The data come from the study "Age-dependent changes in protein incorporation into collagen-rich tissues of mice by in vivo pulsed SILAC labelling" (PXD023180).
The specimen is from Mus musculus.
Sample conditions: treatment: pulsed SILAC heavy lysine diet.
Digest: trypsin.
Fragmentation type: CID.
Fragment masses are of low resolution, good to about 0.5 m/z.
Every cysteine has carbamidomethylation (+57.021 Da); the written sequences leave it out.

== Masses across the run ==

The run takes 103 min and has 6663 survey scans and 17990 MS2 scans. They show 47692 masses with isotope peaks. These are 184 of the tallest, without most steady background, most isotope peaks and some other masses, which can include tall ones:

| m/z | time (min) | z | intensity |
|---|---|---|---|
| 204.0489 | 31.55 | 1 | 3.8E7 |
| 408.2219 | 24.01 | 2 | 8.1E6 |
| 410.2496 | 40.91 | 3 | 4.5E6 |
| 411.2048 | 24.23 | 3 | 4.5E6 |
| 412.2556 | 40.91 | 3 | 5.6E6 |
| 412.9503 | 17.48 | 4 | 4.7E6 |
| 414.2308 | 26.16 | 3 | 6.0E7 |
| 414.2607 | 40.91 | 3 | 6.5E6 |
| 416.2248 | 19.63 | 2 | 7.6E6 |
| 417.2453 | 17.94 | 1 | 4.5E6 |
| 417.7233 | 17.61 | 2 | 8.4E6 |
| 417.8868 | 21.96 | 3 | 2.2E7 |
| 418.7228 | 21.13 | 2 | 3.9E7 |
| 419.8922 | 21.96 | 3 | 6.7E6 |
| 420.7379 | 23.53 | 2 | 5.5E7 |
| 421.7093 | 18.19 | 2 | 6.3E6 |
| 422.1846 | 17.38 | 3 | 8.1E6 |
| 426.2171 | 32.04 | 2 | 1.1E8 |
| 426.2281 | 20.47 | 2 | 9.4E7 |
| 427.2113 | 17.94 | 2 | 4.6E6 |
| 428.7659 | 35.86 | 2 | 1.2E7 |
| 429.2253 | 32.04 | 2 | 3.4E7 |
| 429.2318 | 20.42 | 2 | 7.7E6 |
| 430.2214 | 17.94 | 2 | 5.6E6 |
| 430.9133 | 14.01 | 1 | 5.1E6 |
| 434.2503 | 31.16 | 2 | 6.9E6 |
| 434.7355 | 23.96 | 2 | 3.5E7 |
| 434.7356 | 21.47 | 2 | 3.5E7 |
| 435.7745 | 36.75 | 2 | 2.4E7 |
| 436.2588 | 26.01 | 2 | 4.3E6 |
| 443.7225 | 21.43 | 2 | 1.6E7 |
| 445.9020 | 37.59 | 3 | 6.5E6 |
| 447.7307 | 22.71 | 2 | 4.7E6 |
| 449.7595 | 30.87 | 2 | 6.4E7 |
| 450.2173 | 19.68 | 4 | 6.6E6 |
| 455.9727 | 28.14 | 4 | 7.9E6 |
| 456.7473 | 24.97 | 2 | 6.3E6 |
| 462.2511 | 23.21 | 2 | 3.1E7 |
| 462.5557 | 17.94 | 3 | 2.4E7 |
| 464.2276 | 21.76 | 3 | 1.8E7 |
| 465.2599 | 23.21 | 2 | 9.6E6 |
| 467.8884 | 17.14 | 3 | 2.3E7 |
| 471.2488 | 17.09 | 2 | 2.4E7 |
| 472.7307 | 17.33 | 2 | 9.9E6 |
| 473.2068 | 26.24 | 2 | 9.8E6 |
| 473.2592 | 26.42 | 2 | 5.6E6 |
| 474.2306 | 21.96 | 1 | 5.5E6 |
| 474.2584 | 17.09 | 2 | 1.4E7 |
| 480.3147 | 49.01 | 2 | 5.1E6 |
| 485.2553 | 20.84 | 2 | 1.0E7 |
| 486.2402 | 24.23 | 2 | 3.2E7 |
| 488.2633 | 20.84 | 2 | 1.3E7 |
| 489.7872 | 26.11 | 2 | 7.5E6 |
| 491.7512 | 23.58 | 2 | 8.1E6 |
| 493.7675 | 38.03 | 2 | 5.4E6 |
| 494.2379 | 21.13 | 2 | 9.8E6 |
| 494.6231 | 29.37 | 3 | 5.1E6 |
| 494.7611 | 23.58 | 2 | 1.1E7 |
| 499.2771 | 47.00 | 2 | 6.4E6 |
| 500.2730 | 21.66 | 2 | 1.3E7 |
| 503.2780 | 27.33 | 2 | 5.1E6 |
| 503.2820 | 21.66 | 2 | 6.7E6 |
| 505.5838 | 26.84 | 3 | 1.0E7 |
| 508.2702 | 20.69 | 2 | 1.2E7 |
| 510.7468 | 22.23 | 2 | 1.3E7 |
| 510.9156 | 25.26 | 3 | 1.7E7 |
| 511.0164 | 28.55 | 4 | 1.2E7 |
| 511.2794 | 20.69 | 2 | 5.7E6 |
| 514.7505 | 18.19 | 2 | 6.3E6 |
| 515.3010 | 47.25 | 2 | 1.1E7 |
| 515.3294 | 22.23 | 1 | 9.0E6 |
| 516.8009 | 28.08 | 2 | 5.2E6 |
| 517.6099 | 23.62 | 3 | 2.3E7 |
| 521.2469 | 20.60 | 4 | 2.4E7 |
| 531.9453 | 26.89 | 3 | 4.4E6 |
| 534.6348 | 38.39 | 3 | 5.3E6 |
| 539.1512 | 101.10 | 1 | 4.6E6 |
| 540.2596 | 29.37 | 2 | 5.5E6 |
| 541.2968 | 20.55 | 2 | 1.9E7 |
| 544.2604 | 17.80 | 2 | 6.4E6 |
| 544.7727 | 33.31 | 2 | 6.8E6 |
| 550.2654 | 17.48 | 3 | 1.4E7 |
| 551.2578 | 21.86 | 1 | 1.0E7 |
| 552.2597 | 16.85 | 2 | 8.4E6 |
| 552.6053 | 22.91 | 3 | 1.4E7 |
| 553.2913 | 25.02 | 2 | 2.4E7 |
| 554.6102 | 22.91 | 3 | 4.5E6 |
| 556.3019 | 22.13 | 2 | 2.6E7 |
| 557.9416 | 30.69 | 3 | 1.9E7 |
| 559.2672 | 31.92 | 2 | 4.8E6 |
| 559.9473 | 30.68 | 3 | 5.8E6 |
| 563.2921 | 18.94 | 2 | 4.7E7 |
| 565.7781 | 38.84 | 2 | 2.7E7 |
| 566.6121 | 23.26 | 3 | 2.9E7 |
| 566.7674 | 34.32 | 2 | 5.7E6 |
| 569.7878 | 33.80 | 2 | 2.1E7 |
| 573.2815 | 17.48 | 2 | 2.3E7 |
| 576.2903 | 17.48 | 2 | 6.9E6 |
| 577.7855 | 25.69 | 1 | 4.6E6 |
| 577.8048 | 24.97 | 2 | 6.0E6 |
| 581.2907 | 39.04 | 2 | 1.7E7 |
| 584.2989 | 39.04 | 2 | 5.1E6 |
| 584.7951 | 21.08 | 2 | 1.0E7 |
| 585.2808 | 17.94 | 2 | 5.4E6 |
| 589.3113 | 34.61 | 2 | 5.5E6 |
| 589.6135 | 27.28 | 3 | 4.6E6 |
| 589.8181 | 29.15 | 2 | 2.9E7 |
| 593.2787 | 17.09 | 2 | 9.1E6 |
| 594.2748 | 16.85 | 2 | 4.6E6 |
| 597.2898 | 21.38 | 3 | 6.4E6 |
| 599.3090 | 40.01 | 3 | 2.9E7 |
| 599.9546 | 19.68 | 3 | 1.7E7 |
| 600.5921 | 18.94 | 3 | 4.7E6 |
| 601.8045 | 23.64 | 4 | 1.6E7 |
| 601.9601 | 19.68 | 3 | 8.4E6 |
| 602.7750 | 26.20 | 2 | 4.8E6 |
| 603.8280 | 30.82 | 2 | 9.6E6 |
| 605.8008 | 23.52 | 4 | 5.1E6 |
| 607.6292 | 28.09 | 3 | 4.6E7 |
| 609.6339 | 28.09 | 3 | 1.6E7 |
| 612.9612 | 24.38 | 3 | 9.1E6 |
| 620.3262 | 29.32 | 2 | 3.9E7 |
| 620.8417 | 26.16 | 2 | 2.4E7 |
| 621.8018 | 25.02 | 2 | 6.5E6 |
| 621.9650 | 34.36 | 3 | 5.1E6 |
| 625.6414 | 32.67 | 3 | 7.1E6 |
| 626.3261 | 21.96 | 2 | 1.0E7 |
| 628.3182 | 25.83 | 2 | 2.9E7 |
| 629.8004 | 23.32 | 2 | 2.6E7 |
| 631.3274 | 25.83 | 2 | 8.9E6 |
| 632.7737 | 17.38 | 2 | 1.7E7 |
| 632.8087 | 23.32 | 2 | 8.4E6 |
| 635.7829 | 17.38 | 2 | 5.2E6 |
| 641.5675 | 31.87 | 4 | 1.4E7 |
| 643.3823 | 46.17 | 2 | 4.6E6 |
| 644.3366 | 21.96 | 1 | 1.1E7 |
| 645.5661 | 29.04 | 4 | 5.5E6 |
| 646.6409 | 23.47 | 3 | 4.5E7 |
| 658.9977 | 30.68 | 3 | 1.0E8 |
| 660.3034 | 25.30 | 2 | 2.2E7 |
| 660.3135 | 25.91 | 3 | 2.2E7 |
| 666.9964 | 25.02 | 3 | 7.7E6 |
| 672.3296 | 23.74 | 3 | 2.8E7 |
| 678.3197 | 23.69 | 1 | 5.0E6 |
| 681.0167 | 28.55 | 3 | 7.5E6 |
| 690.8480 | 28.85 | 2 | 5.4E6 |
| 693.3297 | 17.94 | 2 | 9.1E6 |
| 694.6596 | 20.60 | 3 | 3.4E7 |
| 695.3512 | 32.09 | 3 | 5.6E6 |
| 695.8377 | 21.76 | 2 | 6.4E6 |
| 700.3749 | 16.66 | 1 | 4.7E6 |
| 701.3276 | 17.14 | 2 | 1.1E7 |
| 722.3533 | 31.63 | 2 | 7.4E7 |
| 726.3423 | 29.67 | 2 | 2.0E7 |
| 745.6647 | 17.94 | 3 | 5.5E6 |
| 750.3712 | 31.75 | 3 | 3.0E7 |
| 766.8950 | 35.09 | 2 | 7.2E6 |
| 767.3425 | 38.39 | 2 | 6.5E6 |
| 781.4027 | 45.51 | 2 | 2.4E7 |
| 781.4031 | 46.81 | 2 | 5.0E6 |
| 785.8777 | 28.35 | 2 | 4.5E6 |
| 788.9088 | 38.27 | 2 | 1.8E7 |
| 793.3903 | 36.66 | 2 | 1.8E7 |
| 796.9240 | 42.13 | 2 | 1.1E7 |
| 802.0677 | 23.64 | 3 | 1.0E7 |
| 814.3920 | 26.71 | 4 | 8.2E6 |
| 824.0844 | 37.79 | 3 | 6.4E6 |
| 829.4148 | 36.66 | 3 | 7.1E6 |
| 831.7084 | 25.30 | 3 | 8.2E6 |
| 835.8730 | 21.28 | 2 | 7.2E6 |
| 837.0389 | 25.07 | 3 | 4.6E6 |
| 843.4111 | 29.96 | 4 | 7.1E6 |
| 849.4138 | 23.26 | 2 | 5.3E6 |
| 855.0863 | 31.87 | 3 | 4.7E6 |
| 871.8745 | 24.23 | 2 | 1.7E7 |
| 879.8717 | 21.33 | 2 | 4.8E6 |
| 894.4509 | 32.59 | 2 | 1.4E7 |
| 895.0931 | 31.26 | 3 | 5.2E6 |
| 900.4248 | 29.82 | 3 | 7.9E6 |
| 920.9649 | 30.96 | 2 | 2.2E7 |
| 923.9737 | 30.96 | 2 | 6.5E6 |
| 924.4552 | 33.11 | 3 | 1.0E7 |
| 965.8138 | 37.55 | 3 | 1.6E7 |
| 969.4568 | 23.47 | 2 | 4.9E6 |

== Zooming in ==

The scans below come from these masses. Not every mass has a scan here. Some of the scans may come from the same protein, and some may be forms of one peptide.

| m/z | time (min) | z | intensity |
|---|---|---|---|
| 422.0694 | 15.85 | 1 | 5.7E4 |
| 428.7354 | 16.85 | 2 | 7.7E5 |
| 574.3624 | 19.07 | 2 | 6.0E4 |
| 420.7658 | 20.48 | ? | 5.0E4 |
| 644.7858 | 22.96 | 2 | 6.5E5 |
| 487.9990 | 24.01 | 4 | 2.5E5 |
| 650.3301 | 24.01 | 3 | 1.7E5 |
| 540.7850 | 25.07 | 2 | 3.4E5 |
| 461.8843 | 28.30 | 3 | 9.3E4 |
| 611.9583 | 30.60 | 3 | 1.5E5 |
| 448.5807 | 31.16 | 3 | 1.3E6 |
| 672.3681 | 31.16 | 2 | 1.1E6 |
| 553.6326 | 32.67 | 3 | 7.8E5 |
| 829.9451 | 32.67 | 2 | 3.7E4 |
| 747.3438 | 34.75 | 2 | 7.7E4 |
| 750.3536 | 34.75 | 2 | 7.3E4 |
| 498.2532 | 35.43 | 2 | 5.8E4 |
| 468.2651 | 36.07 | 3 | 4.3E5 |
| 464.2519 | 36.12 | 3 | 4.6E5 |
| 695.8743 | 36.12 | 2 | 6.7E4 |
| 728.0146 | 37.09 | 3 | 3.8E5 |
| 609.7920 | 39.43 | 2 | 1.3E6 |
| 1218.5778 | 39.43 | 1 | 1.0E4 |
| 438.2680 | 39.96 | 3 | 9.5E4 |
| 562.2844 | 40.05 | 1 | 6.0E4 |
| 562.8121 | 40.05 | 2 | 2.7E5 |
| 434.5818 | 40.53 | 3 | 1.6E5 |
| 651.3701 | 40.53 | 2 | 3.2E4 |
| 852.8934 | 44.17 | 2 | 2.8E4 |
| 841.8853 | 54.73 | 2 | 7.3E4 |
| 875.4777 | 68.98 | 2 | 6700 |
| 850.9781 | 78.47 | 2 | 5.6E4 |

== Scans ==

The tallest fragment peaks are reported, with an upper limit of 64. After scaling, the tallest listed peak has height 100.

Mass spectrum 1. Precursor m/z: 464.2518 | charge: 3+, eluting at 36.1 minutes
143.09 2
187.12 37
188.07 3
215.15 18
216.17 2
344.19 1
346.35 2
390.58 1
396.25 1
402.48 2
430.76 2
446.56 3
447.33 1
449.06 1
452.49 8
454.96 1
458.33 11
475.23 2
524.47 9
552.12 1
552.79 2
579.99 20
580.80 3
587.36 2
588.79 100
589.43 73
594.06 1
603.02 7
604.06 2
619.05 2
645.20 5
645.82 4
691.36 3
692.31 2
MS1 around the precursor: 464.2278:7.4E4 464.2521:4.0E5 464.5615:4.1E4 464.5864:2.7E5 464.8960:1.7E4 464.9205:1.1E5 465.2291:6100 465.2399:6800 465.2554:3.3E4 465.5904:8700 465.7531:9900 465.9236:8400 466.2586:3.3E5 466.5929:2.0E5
Peptide matches:
  TLEDQLSEVKTK | firm, 99%
From: Myosin-4 (Myh4, Q5SX39)
Fragment annotation: 187.12 a2+, 215.15 b2+, 346.35 y6++, 430.76 y11+++, 524.47 y9++, 579.99 y10-H2O++, 588.79 y10++, 645.20 y11++, 691.36 y6+, 692.31 y6+ isotope

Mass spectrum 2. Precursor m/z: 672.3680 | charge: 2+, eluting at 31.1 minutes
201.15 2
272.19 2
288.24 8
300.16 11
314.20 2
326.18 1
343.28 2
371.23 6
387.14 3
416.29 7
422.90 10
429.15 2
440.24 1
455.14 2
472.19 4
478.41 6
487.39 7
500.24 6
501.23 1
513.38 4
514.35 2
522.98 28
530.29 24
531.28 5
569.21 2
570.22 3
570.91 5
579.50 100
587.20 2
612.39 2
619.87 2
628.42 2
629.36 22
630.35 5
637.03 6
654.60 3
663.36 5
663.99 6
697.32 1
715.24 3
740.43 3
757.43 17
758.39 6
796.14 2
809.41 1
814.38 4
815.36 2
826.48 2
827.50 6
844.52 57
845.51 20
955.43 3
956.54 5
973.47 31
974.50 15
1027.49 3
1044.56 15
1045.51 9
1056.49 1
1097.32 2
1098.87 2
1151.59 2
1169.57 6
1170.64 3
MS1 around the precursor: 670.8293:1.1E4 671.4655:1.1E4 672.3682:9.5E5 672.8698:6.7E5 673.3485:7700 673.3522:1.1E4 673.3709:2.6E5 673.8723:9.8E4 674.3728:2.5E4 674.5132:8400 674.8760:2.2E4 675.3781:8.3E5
Peptide matches:
  ADIAESQVNKLR | firm, 99%
From: Myosin-4 (Myh4, Q5SX39) (or a close relative)
Fragment annotation: 272.19 a3+, 288.24 y2+, 300.16 b3+, 343.28 a4+, 371.23 b4+, 416.29 y3+, 422.90 y7++, 472.19 a5+, 487.39 y8++, 500.24 b5+, 501.23 b5+ isotope, 513.38 y4-NH3+, 514.35 y4-NH3+ isotope, 522.98 y9++, 530.29 y4+, 531.28 y4+ isotope, 569.21 b6-H2O+, 579.50 y10++, 629.36 y5+, 630.35 y5+ isotope, 637.03 y11++, 663.36 precursor-H2O++, 697.32 b7-H2O+, 715.24 b7+, 740.43 y6-NH3+, 757.43 y6+, 758.39 y6+ isotope, 814.38 b8+, 815.36 b8+ isotope, 826.48 y7-H2O+, 827.50 y7-NH3+, 844.52 y7+, 845.51 y7+ isotope, 955.43 y8-H2O+, 956.54 y8-NH3+, 973.47 y8+, 974.50 y8+ isotope, 1027.49 y9-NH3+, 1044.56 y9+, 1045.51 y9+ isotope, 1056.49 b10+, 1151.59 b11-H2O+, 1169.57 b11+, 1170.64 b11+ isotope

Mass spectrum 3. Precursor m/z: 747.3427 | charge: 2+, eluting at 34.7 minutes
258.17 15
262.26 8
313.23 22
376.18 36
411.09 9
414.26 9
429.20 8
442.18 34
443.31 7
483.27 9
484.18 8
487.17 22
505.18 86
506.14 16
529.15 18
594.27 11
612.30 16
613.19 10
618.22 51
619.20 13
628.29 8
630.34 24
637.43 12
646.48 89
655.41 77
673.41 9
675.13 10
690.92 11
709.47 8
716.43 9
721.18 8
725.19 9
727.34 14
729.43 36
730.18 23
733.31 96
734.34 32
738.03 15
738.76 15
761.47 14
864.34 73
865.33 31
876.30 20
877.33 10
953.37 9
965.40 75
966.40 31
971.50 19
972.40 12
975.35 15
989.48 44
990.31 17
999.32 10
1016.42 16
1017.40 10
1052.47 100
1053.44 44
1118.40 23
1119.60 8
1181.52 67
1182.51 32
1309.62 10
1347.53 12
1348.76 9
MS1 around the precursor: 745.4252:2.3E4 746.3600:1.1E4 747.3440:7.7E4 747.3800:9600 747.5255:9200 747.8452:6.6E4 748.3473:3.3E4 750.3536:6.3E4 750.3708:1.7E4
Peptide matches:
  LAQESTMDIENDK | firm, 99%
From: Myosin-4 (Myh4, Q5SX39) (or a close relative)
Fragment annotation: 262.26 y2+, 313.23 b3+, 376.18 y3+, 414.26 a4+, 442.18 b4+, 443.31 b4+ isotope, 483.27 y8++, 487.17 y4-H2O+, 505.18 y4+, 506.14 y4+ isotope, 529.15 b5+, 612.30 b6-H2O+, 618.22 y5+, 619.20 y5+ isotope, 630.34 b6+, 655.41 y11++, 690.92 y12++, 733.31 y6+, 734.34 y6+ isotope, 761.47 b7+, 864.34 y7+, 865.33 y7+ isotope, 876.30 b8+, 877.33 b8+ isotope, 965.40 y8+, 966.40 y8+ isotope, 971.50 b9-H2O+, 989.48 b9+, 990.31 b9+ isotope, 1052.47 y9+, 1053.44 y9+ isotope, 1118.40 b10+, 1181.52 y10+, 1182.51 y10+ isotope, 1309.62 y11+, 1347.53 b12+

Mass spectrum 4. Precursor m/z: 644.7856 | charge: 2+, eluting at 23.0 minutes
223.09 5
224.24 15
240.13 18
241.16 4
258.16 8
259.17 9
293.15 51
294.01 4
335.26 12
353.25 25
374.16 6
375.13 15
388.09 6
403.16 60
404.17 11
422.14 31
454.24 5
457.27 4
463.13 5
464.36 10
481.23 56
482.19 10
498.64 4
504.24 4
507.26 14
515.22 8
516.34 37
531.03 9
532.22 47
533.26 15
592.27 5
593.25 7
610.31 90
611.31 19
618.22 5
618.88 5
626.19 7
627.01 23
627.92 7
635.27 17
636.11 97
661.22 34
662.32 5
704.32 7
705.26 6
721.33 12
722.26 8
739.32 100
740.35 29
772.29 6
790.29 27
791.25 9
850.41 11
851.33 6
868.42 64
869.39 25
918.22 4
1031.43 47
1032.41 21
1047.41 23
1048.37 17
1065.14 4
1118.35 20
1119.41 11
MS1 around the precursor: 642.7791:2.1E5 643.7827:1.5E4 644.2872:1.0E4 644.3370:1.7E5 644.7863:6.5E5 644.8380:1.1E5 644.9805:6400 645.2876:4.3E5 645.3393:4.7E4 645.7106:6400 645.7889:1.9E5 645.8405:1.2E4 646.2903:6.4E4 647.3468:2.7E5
Peptide matches:
  EQYEEEQEAK(+6) | firm, 99%
From: Myosin-4 (Myh4, Q5SX39) (or a close relative)
Fragment annotation: 224.24 y2+, 240.13 b2-H2O+, 258.16 b2+, 335.26 y3-H2O+, 353.25 y3+, 403.16 b3-H2O+, 481.23 y4+, 482.19 y4+ isotope, 507.26 y8-H2O++, 516.34 y8++, 532.22 b4-H2O+, 592.27 y5-H2O+, 593.25 y5-NH3+, 610.31 y5+, 611.31 y5+ isotope, 636.11 precursor-H2O++, 661.22 b5-H2O+, 721.33 y6-H2O+, 739.32 y6+, 740.35 y6+ isotope, 790.29 b6-H2O+, 850.41 y7-H2O+, 868.42 y7+, 869.39 y7+ isotope, 1031.43 y8+, 1032.41 y8+ isotope, 1047.41 b8-H2O+, 1118.35 b9-H2O+

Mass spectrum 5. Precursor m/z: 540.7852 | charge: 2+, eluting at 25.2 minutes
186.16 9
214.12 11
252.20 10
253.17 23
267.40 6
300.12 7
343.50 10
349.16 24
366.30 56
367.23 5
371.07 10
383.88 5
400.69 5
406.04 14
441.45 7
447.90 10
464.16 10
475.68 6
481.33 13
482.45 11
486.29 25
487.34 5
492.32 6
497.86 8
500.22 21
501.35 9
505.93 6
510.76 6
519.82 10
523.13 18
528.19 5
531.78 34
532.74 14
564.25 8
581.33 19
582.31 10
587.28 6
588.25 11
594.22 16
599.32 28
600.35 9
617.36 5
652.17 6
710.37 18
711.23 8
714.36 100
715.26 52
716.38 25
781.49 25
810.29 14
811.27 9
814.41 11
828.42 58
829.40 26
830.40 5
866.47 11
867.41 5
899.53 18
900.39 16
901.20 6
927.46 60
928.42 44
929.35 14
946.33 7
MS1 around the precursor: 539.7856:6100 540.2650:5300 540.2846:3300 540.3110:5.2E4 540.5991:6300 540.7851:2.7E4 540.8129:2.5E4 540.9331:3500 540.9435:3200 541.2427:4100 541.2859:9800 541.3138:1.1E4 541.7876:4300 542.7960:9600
Relative to scan 2, this peptide measures about 263.17 Da lighter. Recurring here: that scan's b3+, b4+, b5+ and b8+. Shifted by that mass, divided by the ion's charge: scan 2's y5+ to 366.30 (y3+ here), y7+ to 581.33 (y5+ here), y8+ to 710.37 (y6+ here), y9+ to 781.49 (y7+ here), y10++ to 447.90 (y8++ here).
Peptide matches:
  ADIAESQVNK(+6) | firm, 99%
From: Myosin-4 (Myh4, Q5SX39) (or a close relative)
Fragment annotation: 300.12 b3+, 349.16 y3-NH3+, 366.30 y3+, 367.23 y3+ isotope, 371.07 b4+, 447.90 y8++, 500.22 b5+, 501.35 b5+ isotope, 531.78 precursor-H2O++, 564.25 y5-NH3+, 581.33 y5+, 587.28 b6+, 710.37 y6+, 711.23 y6+ isotope, 781.49 y7+, 814.41 b8+

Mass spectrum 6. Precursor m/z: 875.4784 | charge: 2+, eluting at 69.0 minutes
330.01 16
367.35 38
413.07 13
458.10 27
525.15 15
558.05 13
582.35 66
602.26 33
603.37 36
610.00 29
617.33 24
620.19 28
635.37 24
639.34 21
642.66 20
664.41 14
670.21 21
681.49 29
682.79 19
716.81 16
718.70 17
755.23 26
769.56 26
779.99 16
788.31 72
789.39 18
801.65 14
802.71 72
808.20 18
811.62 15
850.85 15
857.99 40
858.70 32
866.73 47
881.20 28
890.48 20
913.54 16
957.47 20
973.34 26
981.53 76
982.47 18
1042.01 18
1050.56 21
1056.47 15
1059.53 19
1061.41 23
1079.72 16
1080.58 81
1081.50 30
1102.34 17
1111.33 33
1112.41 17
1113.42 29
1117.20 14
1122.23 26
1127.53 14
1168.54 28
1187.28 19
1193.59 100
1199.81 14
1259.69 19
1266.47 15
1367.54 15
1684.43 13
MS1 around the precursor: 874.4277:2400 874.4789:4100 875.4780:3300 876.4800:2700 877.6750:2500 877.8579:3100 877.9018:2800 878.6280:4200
Peptide matches:
  VNDDIIVNWVNTTLK(+6) | fair, 80%
From: Plastin-2 (Lcp1, Q61233), if the peptide is right
Fragment annotation: 367.35 y3+, 582.35 y5+, 664.41 y6-NH3+, 670.21 b6+, 681.49 y6+, 866.73 precursor-H2O++, 981.53 y8+, 982.47 y8+ isotope, 1080.58 y9+, 1081.50 y9+ isotope, 1168.54 b10+, 1193.59 y10+

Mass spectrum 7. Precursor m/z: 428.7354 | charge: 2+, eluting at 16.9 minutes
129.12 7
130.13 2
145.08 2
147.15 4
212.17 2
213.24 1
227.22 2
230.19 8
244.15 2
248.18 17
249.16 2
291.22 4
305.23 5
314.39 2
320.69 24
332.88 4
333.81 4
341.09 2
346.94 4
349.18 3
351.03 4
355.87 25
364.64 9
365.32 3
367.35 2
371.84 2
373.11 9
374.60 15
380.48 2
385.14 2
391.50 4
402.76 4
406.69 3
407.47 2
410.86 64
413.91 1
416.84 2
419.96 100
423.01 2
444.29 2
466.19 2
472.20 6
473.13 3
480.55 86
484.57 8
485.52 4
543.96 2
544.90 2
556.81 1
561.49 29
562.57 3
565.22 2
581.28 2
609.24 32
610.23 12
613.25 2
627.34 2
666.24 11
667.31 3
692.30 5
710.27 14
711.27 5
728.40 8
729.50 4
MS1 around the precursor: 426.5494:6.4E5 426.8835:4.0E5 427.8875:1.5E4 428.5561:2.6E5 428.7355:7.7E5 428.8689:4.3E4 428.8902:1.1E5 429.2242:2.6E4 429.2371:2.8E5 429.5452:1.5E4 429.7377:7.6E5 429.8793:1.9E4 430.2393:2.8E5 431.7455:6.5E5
Peptide matches:
  SREVHTK | good, 95%
From: Myosin-4 (Myh4, Q5SX39) (or a close relative)
Fragment annotation: 129.12 y1-H2O+, 147.15 y1+, 230.19 y2-H2O+, 248.18 y2+, 355.87 b6++, 373.11 b3+, 419.96 precursor-H2O++, 466.19 y4-H2O+, 472.20 b4+, 473.13 b4+ isotope, 609.24 b5+, 610.23 b5+ isotope, 692.30 b6-H2O+, 710.27 b6+, 711.27 b6+ isotope

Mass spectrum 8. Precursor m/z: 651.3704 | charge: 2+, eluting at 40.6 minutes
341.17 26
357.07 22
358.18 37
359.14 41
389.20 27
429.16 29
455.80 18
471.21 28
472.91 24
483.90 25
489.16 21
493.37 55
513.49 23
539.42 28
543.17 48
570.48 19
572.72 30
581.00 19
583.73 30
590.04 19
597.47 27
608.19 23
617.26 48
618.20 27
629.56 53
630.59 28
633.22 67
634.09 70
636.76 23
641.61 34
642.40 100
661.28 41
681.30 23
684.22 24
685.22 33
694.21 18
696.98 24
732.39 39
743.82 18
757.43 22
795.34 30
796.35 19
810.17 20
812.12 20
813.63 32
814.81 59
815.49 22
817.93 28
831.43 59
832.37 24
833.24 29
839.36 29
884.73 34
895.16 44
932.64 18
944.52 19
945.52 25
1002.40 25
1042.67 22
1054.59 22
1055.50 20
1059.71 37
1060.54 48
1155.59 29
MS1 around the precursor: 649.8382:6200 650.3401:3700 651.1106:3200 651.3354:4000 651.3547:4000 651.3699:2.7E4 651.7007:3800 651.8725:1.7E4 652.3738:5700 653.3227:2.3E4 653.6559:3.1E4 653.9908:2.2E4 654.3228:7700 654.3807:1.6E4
Peptide matches:
  LQ(deam)DLVDKLQTK | good, 95%
From: Myosin-4 (Myh4, Q5SX39)
Fragment annotation: 341.17 b3-NH3+, 358.18 b3+, 471.21 b4+, 472.91 y8++, 489.16 y4+, 570.48 b5+, 617.26 y5+, 642.40 precursor-H2O++, 685.22 b6+, 732.39 y6+, 831.43 y7+, 832.37 y7+ isotope, 944.52 y8+, 1054.59 b9+, 1059.71 y9+, 1155.59 b10+

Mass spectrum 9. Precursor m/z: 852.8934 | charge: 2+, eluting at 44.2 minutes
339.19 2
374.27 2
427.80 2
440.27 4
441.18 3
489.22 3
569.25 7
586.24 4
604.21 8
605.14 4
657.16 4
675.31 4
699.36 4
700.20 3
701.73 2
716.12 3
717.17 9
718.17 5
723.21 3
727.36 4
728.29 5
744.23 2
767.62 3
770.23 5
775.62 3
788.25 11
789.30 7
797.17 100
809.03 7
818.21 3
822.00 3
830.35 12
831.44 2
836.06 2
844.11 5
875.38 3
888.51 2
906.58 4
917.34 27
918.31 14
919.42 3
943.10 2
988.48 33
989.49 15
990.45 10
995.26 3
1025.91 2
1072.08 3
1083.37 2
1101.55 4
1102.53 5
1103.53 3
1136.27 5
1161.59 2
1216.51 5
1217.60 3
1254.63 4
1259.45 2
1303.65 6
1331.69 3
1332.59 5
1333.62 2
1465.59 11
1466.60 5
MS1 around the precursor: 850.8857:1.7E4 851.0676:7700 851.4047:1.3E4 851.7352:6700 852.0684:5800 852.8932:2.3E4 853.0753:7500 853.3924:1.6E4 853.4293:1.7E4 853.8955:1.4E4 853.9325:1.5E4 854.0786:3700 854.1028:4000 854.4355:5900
Peptide matches:
  MEIDDLASNM(ox)ETVSK(+6) | firm, 99%
From: Myosin-4 (Myh4, Q5SX39)
Fragment annotation: 339.19 y3+, 440.27 y4+, 489.22 b4+, 569.25 y5+, 586.24 b5-H2O+, 604.21 b5+, 605.14 b5+ isotope, 717.17 b6+, 718.17 b6+ isotope, 770.23 b7-H2O+, 788.25 b7+, 789.30 b7+ isotope, 830.35 y7+, 831.44 y7+ isotope, 875.38 b8+, 917.34 y8+, 918.31 y8+ isotope, 988.48 y9+, 989.49 y9+ isotope, 1101.55 y10+, 1136.27 b10+, 1216.51 y11+, 1217.60 y11+ isotope, 1331.69 y12+, 1465.59 b13+, 1466.60 b13+ isotope

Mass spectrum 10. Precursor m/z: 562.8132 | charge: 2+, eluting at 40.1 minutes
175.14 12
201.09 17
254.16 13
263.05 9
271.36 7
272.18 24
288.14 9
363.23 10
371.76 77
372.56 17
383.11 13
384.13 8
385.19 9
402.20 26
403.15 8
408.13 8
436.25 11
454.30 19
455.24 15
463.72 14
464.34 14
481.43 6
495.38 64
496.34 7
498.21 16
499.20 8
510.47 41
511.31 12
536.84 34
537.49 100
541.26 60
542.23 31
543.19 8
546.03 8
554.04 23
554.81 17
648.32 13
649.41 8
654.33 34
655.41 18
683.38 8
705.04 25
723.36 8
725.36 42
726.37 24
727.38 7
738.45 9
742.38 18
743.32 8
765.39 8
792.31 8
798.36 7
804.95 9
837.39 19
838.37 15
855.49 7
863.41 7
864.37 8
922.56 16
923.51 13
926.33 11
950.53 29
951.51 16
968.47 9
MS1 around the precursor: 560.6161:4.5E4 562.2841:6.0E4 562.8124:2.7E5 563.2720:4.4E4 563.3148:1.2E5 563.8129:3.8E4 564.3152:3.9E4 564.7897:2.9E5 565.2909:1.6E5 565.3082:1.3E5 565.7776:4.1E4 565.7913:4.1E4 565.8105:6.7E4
Peptide matches:
  (pyro)-QAAEAIRNLR | firm, 99%
From: Myosin-4 (Myh4, Q5SX39)
Fragment annotation: 175.14 y1+, 254.16 b3+, 288.14 y2+, 371.76 y6++, 383.11 b4+, 385.19 y3-NH3+, 402.20 y3+, 403.15 y3+ isotope, 436.25 y7++ or b5-H2O+, 454.30 b5+, 541.26 y4-NH3+, 554.04 precursor-H2O++, 654.33 y5-NH3+, 655.41 y5-NH3+ isotope, 723.36 b7+, 742.38 y6+, 743.32 y6+ isotope, 837.39 b8+, 950.53 b9+, 951.51 b9+ isotope

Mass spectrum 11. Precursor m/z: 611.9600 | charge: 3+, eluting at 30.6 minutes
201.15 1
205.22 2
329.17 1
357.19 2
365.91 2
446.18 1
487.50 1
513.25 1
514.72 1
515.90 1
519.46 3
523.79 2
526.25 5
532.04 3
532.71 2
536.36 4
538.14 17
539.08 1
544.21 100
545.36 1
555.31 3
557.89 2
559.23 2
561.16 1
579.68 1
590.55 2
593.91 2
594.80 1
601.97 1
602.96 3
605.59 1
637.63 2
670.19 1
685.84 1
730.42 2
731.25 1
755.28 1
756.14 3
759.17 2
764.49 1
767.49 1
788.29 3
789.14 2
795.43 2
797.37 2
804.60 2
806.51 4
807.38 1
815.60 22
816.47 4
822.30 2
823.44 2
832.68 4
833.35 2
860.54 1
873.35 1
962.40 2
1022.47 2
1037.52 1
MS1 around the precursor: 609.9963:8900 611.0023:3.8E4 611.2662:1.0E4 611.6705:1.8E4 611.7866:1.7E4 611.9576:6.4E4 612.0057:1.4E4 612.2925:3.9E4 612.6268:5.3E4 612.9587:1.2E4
Peptide matches:
  NFILDQCNVYNSGQR(+6) | speculative, 30%
From: Heterogeneous nuclear ribonucleoprotein U-like protein 2 (Hnrnpul2, Q00PI9), if the peptide is right
Fragment annotation: no assignments

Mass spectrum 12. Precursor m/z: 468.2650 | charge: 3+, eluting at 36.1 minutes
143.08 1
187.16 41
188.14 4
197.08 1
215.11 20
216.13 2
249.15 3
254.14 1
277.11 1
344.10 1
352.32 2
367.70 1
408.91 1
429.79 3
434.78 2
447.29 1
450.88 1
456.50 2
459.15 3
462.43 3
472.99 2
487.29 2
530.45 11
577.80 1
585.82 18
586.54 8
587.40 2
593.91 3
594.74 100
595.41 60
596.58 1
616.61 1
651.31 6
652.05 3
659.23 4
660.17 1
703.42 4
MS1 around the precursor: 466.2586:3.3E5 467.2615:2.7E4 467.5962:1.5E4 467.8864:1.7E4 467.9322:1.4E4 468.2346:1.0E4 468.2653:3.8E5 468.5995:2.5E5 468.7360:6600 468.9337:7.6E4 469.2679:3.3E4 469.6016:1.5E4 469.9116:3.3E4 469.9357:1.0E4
Against scan 1, this peptide measures about 12.04 Da heavier. Shared peaks include that scan's b2+. Moved by the same mass, divided by the ion's charge: that scan's y6+ to 703.42, y6++ to 352.32, y9++ to 530.45, y10++ to 594.74, y11++ to 651.31.
Peptide matches:
  TLEDQLSEVK(+6)TK(+6) | firm, 99%
From: Myosin-4 (Myh4, Q5SX39)
Fragment annotation: 187.16 a2+, 215.11 b2+, 352.32 y6++, 459.15 b4+, 462.43 precursor-H2O+++, 487.29 y4+, 530.45 y9++, 585.82 y10-H2O++, 586.54 y10-NH3++, 594.74 y10++, 651.31 y11++, 703.42 y6+

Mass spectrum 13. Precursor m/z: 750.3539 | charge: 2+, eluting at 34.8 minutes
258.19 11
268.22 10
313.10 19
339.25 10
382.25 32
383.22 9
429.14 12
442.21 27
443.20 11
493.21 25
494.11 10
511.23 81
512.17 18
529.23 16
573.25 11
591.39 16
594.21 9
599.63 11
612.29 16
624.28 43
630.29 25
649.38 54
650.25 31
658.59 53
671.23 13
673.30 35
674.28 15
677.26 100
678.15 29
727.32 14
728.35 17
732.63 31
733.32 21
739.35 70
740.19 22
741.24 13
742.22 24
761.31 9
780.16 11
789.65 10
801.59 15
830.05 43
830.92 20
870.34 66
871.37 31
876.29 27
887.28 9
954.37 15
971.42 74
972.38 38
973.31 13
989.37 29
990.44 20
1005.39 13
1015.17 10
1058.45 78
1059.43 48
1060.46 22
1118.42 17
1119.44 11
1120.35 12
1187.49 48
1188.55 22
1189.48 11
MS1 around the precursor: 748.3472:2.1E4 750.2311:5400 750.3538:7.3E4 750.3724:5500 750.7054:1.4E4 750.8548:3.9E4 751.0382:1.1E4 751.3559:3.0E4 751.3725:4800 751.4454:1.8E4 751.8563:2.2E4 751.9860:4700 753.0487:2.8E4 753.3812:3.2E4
Compared with scan 3, this peptide measures about 6.02 Da heavier. Shared peaks include scan 3's b3+, b4+, b5+, b6+, b7+, b8+, b9+ and b10+. Moved by the same mass: scan 3's y2+ to 268.22, y3+ to 382.25, y4+ to 511.23, y5+ to 624.28, y6+ to 739.35.
Peptide matches:
  LAQESTMDIENDK(+6) | firm, 99%
From: Myosin-4 (Myh4, Q5SX39) (or a close relative)
Fragment annotation: 268.22 y2+, 313.10 b3+, 382.25 y3+, 383.22 y3+ isotope, 442.21 b4+, 443.20 b4+ isotope, 493.21 y4-H2O+, 494.11 y4-H2O+ isotope, 511.23 y4+, 529.23 b5+, 594.21 y10++, 612.29 b6-H2O+, 624.28 y5+, 630.29 b6+, 658.59 y11++, 733.32 a7+, 739.35 y6+, 740.19 y6+ isotope, 761.31 b7+, 870.34 y7+, 871.37 y7+ isotope, 876.29 b8+, 954.37 y8-NH3+, 971.42 y8+, 972.38 y8+ isotope, 989.37 b9+, 990.44 b9+ isotope, 1058.45 y9+, 1059.43 y9+ isotope, 1118.42 b10+, 1119.44 b10+ isotope, 1187.49 y10+, 1188.55 y10+ isotope

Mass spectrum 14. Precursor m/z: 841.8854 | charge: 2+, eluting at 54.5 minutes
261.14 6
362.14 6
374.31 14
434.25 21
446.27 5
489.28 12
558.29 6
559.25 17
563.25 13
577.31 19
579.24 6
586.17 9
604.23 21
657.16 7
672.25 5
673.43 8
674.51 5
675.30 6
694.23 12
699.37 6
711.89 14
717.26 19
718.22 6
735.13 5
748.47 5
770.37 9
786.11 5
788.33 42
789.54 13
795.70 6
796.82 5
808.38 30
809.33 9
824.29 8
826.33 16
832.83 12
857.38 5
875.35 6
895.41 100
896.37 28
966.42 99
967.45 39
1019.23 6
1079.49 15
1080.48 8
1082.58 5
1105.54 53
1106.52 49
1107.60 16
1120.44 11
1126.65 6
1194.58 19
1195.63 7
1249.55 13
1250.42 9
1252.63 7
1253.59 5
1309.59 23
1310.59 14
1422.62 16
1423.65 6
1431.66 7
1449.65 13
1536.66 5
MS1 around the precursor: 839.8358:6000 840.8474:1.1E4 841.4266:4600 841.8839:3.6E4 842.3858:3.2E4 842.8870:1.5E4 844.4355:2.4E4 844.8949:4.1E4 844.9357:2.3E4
Compared with scan 9, this peptide measures about 22.02 Da lighter. Shared peaks include scan 9's b4+, b5+, b6+, b7+ and b8+. Moved by the same mass: that scan's y7+ to 808.38, y8+ to 895.41, y9+ to 966.42, y10+ to 1079.49, y11+ to 1194.58.
Peptide matches:
  MEIDDLASNMETVSK | firm, 99%
From: Myosin-4 (Myh4, Q5SX39)
Fragment annotation: 261.14 b2+, 374.31 b3+, 434.25 y4+, 489.28 b4+, 563.25 y5+, 586.17 b5-H2O+, 604.23 b5+, 694.23 y6+, 699.37 b6-H2O+, 711.89 y13++, 717.26 b6+, 718.22 b6+ isotope, 770.37 b7-H2O+, 788.33 b7+, 808.38 y7+, 809.33 y7+ isotope, 832.83 precursor-H2O++, 857.38 b8-H2O+, 875.35 b8+, 895.41 y8+, 896.37 y8+ isotope, 966.42 y9+, 967.45 y9+ isotope, 1079.49 y10+, 1080.48 y10+ isotope, 1120.44 b10+, 1194.58 y11+, 1195.63 y11+ isotope, 1249.55 b11+, 1250.42 b11+ isotope, 1309.59 y12+, 1310.59 y12+ isotope, 1422.62 y13+, 1423.65 y13+ isotope, 1431.66 b13-H2O+, 1449.65 b13+, 1536.66 b14+

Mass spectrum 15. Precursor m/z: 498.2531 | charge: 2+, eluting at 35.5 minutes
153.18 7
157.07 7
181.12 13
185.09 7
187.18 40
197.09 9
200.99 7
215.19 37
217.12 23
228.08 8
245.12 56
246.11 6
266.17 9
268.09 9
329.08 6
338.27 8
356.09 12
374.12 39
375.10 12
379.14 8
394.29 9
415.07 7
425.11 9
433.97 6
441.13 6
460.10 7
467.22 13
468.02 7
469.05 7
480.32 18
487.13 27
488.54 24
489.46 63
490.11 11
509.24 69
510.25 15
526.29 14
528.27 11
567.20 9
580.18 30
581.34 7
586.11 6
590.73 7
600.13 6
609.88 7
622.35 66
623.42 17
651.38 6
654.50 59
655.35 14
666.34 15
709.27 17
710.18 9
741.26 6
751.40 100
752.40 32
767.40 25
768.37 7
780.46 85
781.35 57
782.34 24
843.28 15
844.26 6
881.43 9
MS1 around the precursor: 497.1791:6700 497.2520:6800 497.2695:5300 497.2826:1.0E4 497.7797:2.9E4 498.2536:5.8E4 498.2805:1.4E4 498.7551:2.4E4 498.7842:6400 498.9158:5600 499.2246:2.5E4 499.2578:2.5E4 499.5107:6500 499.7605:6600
Peptide matches:
  DEEIDQLK(+6) | firm, 99%
From: Myosin-4 (Myh4, Q5SX39) (or a close relative)
Fragment annotation: 153.18 y1+, 217.12 a2+, 245.12 b2+, 266.17 y2+, 356.09 b3-H2O+, 374.12 b3+, 375.10 b3+ isotope, 394.29 y3+, 487.13 b4+, 489.46 precursor-H2O++, 509.24 y4+, 510.25 y4+ isotope, 622.35 y5+, 623.42 y5+ isotope, 751.40 y6+, 752.40 y6+ isotope, 843.28 b7+, 844.26 b7+ isotope

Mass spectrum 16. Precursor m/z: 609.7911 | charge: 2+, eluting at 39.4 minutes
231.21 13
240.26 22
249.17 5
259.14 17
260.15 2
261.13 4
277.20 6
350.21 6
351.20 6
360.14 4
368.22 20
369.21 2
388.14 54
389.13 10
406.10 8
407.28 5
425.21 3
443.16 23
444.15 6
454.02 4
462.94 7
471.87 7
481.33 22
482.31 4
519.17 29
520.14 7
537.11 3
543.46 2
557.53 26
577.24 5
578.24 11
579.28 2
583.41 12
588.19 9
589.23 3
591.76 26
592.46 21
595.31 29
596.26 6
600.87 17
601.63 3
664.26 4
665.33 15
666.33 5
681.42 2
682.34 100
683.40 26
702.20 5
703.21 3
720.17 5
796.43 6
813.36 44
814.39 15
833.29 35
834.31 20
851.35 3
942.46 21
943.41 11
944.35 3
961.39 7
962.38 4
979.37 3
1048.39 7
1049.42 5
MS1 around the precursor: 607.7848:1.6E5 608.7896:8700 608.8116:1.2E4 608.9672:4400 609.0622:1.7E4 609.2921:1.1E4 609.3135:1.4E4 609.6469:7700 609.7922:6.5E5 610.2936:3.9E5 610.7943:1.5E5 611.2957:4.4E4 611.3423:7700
Peptide matches:
  EFEMSNLQSK(+6) | firm, 99%
From: Myosin-4 (Myh4, Q5SX39) (or a close relative)
Fragment annotation: 240.26 y2+, 249.17 a2+, 259.14 b2-H2O+, 277.20 b2+, 350.21 y3-H2O+, 351.20 y3-NH3+, 368.22 y3+, 369.21 y3+ isotope, 388.14 b3-H2O+, 389.13 b3-H2O+ isotope, 406.10 b3+, 471.87 y8++, 481.33 y4+, 482.31 y4+ isotope, 519.17 b4-H2O+, 537.11 b4+, 577.24 y5-H2O+, 578.24 y5-NH3+, 579.28 y5-NH3+ isotope, 595.31 y5+, 600.87 precursor-H2O++, 665.33 y6-NH3+, 666.33 y6-NH3+ isotope, 682.34 y6+, 683.40 y6+ isotope, 720.17 b6-H2O+, 796.43 y7-NH3+, 813.36 y7+, 814.39 y7+ isotope, 833.29 b7-H2O+, 851.35 b7+, 942.46 y8+, 943.41 y8+ isotope, 961.39 b8-H2O+, 979.37 b8+, 1048.39 b9-H2O+

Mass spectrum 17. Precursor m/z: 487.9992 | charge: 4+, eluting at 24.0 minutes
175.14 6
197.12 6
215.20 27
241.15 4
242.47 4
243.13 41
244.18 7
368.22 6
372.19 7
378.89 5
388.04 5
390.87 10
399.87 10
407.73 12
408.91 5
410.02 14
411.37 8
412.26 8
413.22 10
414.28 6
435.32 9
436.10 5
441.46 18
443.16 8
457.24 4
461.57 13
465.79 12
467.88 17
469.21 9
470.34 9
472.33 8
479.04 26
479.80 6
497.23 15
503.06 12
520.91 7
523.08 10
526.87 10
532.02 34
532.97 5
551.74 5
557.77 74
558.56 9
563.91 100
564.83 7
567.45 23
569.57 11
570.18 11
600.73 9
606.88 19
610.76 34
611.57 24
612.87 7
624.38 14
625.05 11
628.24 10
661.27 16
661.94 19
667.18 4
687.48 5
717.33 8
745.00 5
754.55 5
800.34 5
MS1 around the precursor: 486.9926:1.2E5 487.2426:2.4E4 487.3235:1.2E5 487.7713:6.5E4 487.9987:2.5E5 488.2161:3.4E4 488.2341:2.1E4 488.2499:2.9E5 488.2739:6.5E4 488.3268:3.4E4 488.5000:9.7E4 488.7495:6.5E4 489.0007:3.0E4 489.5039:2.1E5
Peptide matches:
  LEEAGGATSAQIEM(ox)NKKR | firm, 99%
From: Myosin-4 (Myh4, Q5SX39) (or a close relative)
Fragment annotation: 175.14 y1+, 215.20 a2+, 243.13 b2+, 372.19 b3+, 399.87 b9-H2O++, 407.73 y10+++, 411.37 y6++, 413.22 y3-H2O+, 441.46 y11+++, 443.16 b4+, 467.88 y7++, 526.87 y15+++, 532.02 y8++, 567.45 y9++, 610.76 y10++, 628.24 b7+, 661.27 y11++

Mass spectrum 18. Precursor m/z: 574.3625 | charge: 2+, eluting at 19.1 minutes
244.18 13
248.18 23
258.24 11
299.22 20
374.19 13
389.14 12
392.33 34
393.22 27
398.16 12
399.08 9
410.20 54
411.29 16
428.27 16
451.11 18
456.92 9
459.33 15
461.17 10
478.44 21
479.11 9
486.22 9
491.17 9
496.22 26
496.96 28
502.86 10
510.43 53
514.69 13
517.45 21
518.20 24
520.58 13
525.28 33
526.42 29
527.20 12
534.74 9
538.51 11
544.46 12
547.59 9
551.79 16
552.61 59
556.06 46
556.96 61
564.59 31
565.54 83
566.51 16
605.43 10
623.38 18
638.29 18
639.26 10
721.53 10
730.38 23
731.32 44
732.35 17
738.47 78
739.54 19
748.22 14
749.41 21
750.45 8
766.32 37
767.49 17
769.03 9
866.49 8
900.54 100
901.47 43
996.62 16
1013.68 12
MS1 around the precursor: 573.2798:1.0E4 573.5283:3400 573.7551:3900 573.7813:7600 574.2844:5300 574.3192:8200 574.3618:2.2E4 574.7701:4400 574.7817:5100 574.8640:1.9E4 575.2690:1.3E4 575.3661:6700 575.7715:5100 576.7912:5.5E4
Peptide matches:
  IK(+6)K(+6)QIDQEK(+6) | firm, 99%
From: Myosin-4 (Myh4, Q5SX39)
Fragment annotation: 248.18 b2+, 410.20 y3+, 411.29 y3+ isotope, 510.43 b4+, 525.28 y4+, 565.54 precursor-H2O++, 605.43 b5-H2O+, 623.38 b5+, 638.29 y5+, 639.26 y5+ isotope, 738.47 b6+, 739.54 b6+ isotope, 766.32 y6+, 767.49 y6+ isotope, 866.49 b7+, 900.54 y7+, 901.47 y7+ isotope

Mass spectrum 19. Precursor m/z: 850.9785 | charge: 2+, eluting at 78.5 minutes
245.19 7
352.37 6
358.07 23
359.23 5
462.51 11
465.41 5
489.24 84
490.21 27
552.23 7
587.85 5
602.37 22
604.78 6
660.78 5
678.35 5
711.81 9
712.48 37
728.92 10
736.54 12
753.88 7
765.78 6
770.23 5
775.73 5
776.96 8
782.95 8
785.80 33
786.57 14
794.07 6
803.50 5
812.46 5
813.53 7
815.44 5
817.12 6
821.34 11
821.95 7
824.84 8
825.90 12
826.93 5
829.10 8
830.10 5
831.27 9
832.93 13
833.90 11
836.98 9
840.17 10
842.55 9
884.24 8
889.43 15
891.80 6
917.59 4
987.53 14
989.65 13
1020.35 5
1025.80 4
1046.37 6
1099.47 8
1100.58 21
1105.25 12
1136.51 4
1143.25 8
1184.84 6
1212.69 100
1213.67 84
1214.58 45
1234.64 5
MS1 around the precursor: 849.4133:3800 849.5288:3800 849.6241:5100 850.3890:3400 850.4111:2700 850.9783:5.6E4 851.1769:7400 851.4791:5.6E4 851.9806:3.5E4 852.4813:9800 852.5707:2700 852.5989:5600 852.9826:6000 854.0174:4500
Peptide matches:
  DYPPLRM(ox)PIIPFLL | tentative, 40%
From: Very-long-chain enoyl-CoA reductase (Tecr, Q9CY27), if the peptide is right
Fragment annotation: 245.19 y2+, 358.07 b3-H2O+, 359.23 b3-H2O+ isotope, 489.24 y4+, 490.21 y4+ isotope, 602.37 y5+, 711.81 y12++, 728.92 b12++, 785.80 b13++, 812.46 y7+, 889.43 b7+, 1099.47 b9+, 1212.69 b10+, 1213.67 b10+ isotope

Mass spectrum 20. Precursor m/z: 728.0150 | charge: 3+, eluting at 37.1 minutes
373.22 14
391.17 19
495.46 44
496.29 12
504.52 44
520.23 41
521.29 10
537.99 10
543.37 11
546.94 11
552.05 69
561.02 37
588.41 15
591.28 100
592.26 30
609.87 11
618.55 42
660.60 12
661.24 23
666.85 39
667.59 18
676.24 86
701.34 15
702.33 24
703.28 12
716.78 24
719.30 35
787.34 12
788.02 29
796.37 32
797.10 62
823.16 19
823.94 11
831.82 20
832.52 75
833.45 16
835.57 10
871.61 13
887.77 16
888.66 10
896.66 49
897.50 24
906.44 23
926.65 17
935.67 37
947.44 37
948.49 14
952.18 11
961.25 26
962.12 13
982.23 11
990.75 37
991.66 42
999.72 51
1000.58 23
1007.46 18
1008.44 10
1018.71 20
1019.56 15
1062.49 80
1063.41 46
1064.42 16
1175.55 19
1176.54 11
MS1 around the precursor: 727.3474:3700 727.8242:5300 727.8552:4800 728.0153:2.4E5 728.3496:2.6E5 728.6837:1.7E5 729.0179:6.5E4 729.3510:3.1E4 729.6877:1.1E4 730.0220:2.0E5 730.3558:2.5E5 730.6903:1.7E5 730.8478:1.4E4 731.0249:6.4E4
Peptide matches:
  ALQEAHQQTLDDLQAEEDK | firm, 99%
From: Myosin-4 (Myh4, Q5SX39) (or a close relative)
Fragment annotation: 373.22 y3-H2O+, 391.17 y3+, 504.52 b9++, 520.23 y4+, 521.29 y4+ isotope, 561.02 b10++, 588.41 y10++, 591.28 y5+, 592.26 y5+ isotope, 618.55 b11++, 666.85 y17+++ or b12-H2O++, 676.24 b12++, 701.34 y6-H2O+, 702.33 y6-NH3+, 703.28 y6-NH3+ isotope, 719.30 y6+, 796.37 b14++, 831.82 b15++, 835.57 y14++, 896.66 b16++, 906.44 b8+, 935.67 y16++, 947.44 y8+, 948.49 y8+ isotope, 961.25 b17++, 999.72 y17++, 1007.46 b9+, 1008.44 b9+ isotope, 1018.71 b18++, 1062.49 y9+, 1063.41 y9+ isotope, 1175.55 y10+, 1176.54 y10+ isotope

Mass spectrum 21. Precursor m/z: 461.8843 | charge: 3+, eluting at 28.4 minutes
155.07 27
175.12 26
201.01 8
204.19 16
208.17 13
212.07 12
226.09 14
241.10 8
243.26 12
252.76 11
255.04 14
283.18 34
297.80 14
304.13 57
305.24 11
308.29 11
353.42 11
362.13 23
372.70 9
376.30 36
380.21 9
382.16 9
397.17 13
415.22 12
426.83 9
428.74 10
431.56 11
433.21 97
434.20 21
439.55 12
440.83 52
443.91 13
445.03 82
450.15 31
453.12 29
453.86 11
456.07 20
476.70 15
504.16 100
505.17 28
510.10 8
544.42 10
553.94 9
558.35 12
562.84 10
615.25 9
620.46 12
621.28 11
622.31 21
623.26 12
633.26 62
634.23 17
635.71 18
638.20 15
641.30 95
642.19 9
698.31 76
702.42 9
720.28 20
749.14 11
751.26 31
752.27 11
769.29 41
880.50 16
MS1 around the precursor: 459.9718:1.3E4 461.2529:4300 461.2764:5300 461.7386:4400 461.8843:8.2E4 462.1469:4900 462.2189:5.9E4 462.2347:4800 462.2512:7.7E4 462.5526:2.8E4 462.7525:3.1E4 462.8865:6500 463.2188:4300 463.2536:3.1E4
Peptide matches:
  IQ(deam)HELEEAEER | tentative, 50%
  LQ(deam)HELEEAEER | tentative, 50%
Leucine and isoleucine cannot be told apart here.
From: Myosin-4 (Myh4, Q5SX39) (or a close relative)
Fragment annotation (top candidate): 175.12 y1+, 226.09 b2-NH3+, 252.76 y4++, 304.13 y2+, 362.13 b3-H2O+, 376.30 b6++, 380.21 b3+, 382.16 y6++, 415.22 y3-H2O+, 433.21 y3+, 434.20 y3+ isotope, 440.83 b7++, 456.07 precursor-H2O+++, 476.70 b8++, 504.16 y4+, 505.17 y4+ isotope, 622.31 b5+, 633.26 y5+, 634.23 y5+ isotope, 635.71 y10++, 751.26 b6+, 752.27 b6+ isotope

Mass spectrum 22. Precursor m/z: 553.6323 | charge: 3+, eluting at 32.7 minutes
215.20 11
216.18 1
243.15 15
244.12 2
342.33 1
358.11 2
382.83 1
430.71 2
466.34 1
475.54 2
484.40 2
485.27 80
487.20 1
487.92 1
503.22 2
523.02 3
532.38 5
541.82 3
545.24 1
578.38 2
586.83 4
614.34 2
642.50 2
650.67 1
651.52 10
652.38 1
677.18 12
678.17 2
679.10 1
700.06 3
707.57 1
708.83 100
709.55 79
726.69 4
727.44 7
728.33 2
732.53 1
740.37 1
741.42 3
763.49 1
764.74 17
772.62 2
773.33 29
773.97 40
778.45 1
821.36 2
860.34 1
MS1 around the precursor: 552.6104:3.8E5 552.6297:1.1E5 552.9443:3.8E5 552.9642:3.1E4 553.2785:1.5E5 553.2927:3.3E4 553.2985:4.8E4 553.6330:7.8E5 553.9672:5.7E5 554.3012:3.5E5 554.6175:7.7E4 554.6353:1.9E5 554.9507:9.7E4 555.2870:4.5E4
Peptide matches:
  IEDEQALGM(ox)QLQK(+6)K(+6) | good, 90%
From: Myosin-4 (Myh4, Q5SX39) (or a close relative)
Fragment annotation: 215.20 a2+, 243.15 b2+, 523.02 y9++, 586.83 y10++, 642.50 y11-H2O++, 651.52 y11++, 700.06 y12-H2O++, 708.83 y12++, 764.74 y13-H2O++ or y13-NH3++, 773.33 y13++

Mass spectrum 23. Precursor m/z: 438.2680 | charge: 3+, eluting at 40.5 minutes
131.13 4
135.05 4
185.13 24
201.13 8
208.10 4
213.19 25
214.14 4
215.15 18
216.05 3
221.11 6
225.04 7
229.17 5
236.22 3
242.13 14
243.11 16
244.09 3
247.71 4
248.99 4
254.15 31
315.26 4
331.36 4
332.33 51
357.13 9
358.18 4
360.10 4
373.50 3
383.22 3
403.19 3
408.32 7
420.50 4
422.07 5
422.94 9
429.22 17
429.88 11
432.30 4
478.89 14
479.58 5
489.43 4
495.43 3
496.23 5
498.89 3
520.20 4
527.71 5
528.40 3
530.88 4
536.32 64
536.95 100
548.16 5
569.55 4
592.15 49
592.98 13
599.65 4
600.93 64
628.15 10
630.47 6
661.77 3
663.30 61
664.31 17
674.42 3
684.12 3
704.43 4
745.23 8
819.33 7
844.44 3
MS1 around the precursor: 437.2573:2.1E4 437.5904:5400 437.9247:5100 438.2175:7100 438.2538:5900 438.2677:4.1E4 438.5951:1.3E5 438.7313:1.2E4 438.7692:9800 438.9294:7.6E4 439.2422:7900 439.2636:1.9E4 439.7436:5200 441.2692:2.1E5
Peptide matches:
  LQDLVDK(+6)LQTK(+6) | firm, 98%
From: Myosin-4 (Myh4, Q5SX39)
Fragment annotation: 242.13 b2+, 254.15 y2+, 315.26 y5++, 357.13 b3+, 478.89 y8++, 495.43 y4+, 536.32 y9++

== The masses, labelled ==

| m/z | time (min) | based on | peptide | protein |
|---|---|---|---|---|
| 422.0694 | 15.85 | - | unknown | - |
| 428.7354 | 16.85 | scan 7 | SREVHTK | Myh4 (or a close relative) |
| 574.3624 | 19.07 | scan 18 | IK(+6)K(+6)QIDQEK(+6) | Myh4 |
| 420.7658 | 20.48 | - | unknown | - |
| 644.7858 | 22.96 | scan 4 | EQYEEEQEAK(+6) | Myh4 (or a close relative) |
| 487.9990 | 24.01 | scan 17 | LEEAGGATSAQIEM(ox)NKKR | Myh4 (or a close relative) |
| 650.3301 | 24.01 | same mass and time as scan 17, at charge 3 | LEEAGGATSAQIEM(ox)NKKR | Myh4 (or a close relative) |
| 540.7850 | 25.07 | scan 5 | ADIAESQVNK(+6) | Myh4 (or a close relative) |
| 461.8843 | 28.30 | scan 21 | IQ(deam)HELEEAEER (I or L uncertain) | Myh4 (or a close relative) |
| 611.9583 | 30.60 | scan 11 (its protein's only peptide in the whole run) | NFILDQCNVYNSGQR(+6) (only a guess) | Hnrnpul2, if the peptide is right (rests on one peptide) |
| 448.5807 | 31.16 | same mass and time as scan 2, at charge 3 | ADIAESQVNKLR | Myh4 (or a close relative) |
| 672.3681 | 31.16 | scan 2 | ADIAESQVNKLR | Myh4 (or a close relative) |
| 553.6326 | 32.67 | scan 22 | IEDEQALGM(ox)QLQK(+6)K(+6) | Myh4 (or a close relative) |
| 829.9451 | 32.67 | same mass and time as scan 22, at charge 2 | IEDEQALGM(ox)QLQK(+6)K(+6) | Myh4 (or a close relative) |
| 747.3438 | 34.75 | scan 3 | LAQESTMDIENDK | Myh4 (or a close relative) |
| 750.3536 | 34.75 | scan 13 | LAQESTMDIENDK(+6) | Myh4 (or a close relative) |
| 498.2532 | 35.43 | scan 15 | DEEIDQLK(+6) | Myh4 (or a close relative) |
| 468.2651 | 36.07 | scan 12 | TLEDQLSEVK(+6)TK(+6) | Myh4 |
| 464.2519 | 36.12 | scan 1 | TLEDQLSEVKTK | Myh4 |
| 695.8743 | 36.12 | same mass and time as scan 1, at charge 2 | TLEDQLSEVKTK | Myh4 |
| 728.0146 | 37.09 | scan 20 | ALQEAHQQTLDDLQAEEDK | Myh4 (or a close relative) |
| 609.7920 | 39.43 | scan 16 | EFEMSNLQSK(+6) | Myh4 (or a close relative) |
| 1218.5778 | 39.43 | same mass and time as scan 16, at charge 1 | EFEMSNLQSK(+6) | Myh4 (or a close relative) |
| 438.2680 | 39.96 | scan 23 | LQDLVDK(+6)LQTK(+6) | Myh4 |
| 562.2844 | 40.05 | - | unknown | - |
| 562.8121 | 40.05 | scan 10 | (pyro)-QAAEAIRNLR | Myh4 |
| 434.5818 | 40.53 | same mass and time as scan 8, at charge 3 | LQ(deam)DLVDKLQTK | Myh4 |
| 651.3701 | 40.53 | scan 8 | LQ(deam)DLVDKLQTK | Myh4 |
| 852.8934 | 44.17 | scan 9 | MEIDDLASNM(ox)ETVSK(+6) | Myh4 |
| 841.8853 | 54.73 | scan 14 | MEIDDLASNMETVSK | Myh4 |
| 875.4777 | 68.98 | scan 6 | VNDDIIVNWVNTTLK(+6) (uncertain) | Lcp1, if the peptide is right |
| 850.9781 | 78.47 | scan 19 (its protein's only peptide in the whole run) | DYPPLRM(ox)PIIPFLL (only a guess) | Tecr, if the peptide is right (rests on one peptide) |

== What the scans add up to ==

- Scans 1, 2, 3, 4, 5, 7, 8, 9, 10, 12, 13, 14, 15, 16, 17, 18, 20, 21, 22 and 23: 16 peptides of Myosin-4 (Myh4, Q5SX39). These scans cover residues 1002-1020, 1065-1077, 1088-1111, 1154-1171, 1230-1244, 1255-1266, 1349-1358, 1533-1541, 1584-1591, 1639-1648, 1868-1878, 1903-1925 and 1928-1934 of its 1939 residues. 11 of the peptides could also come from a close relative.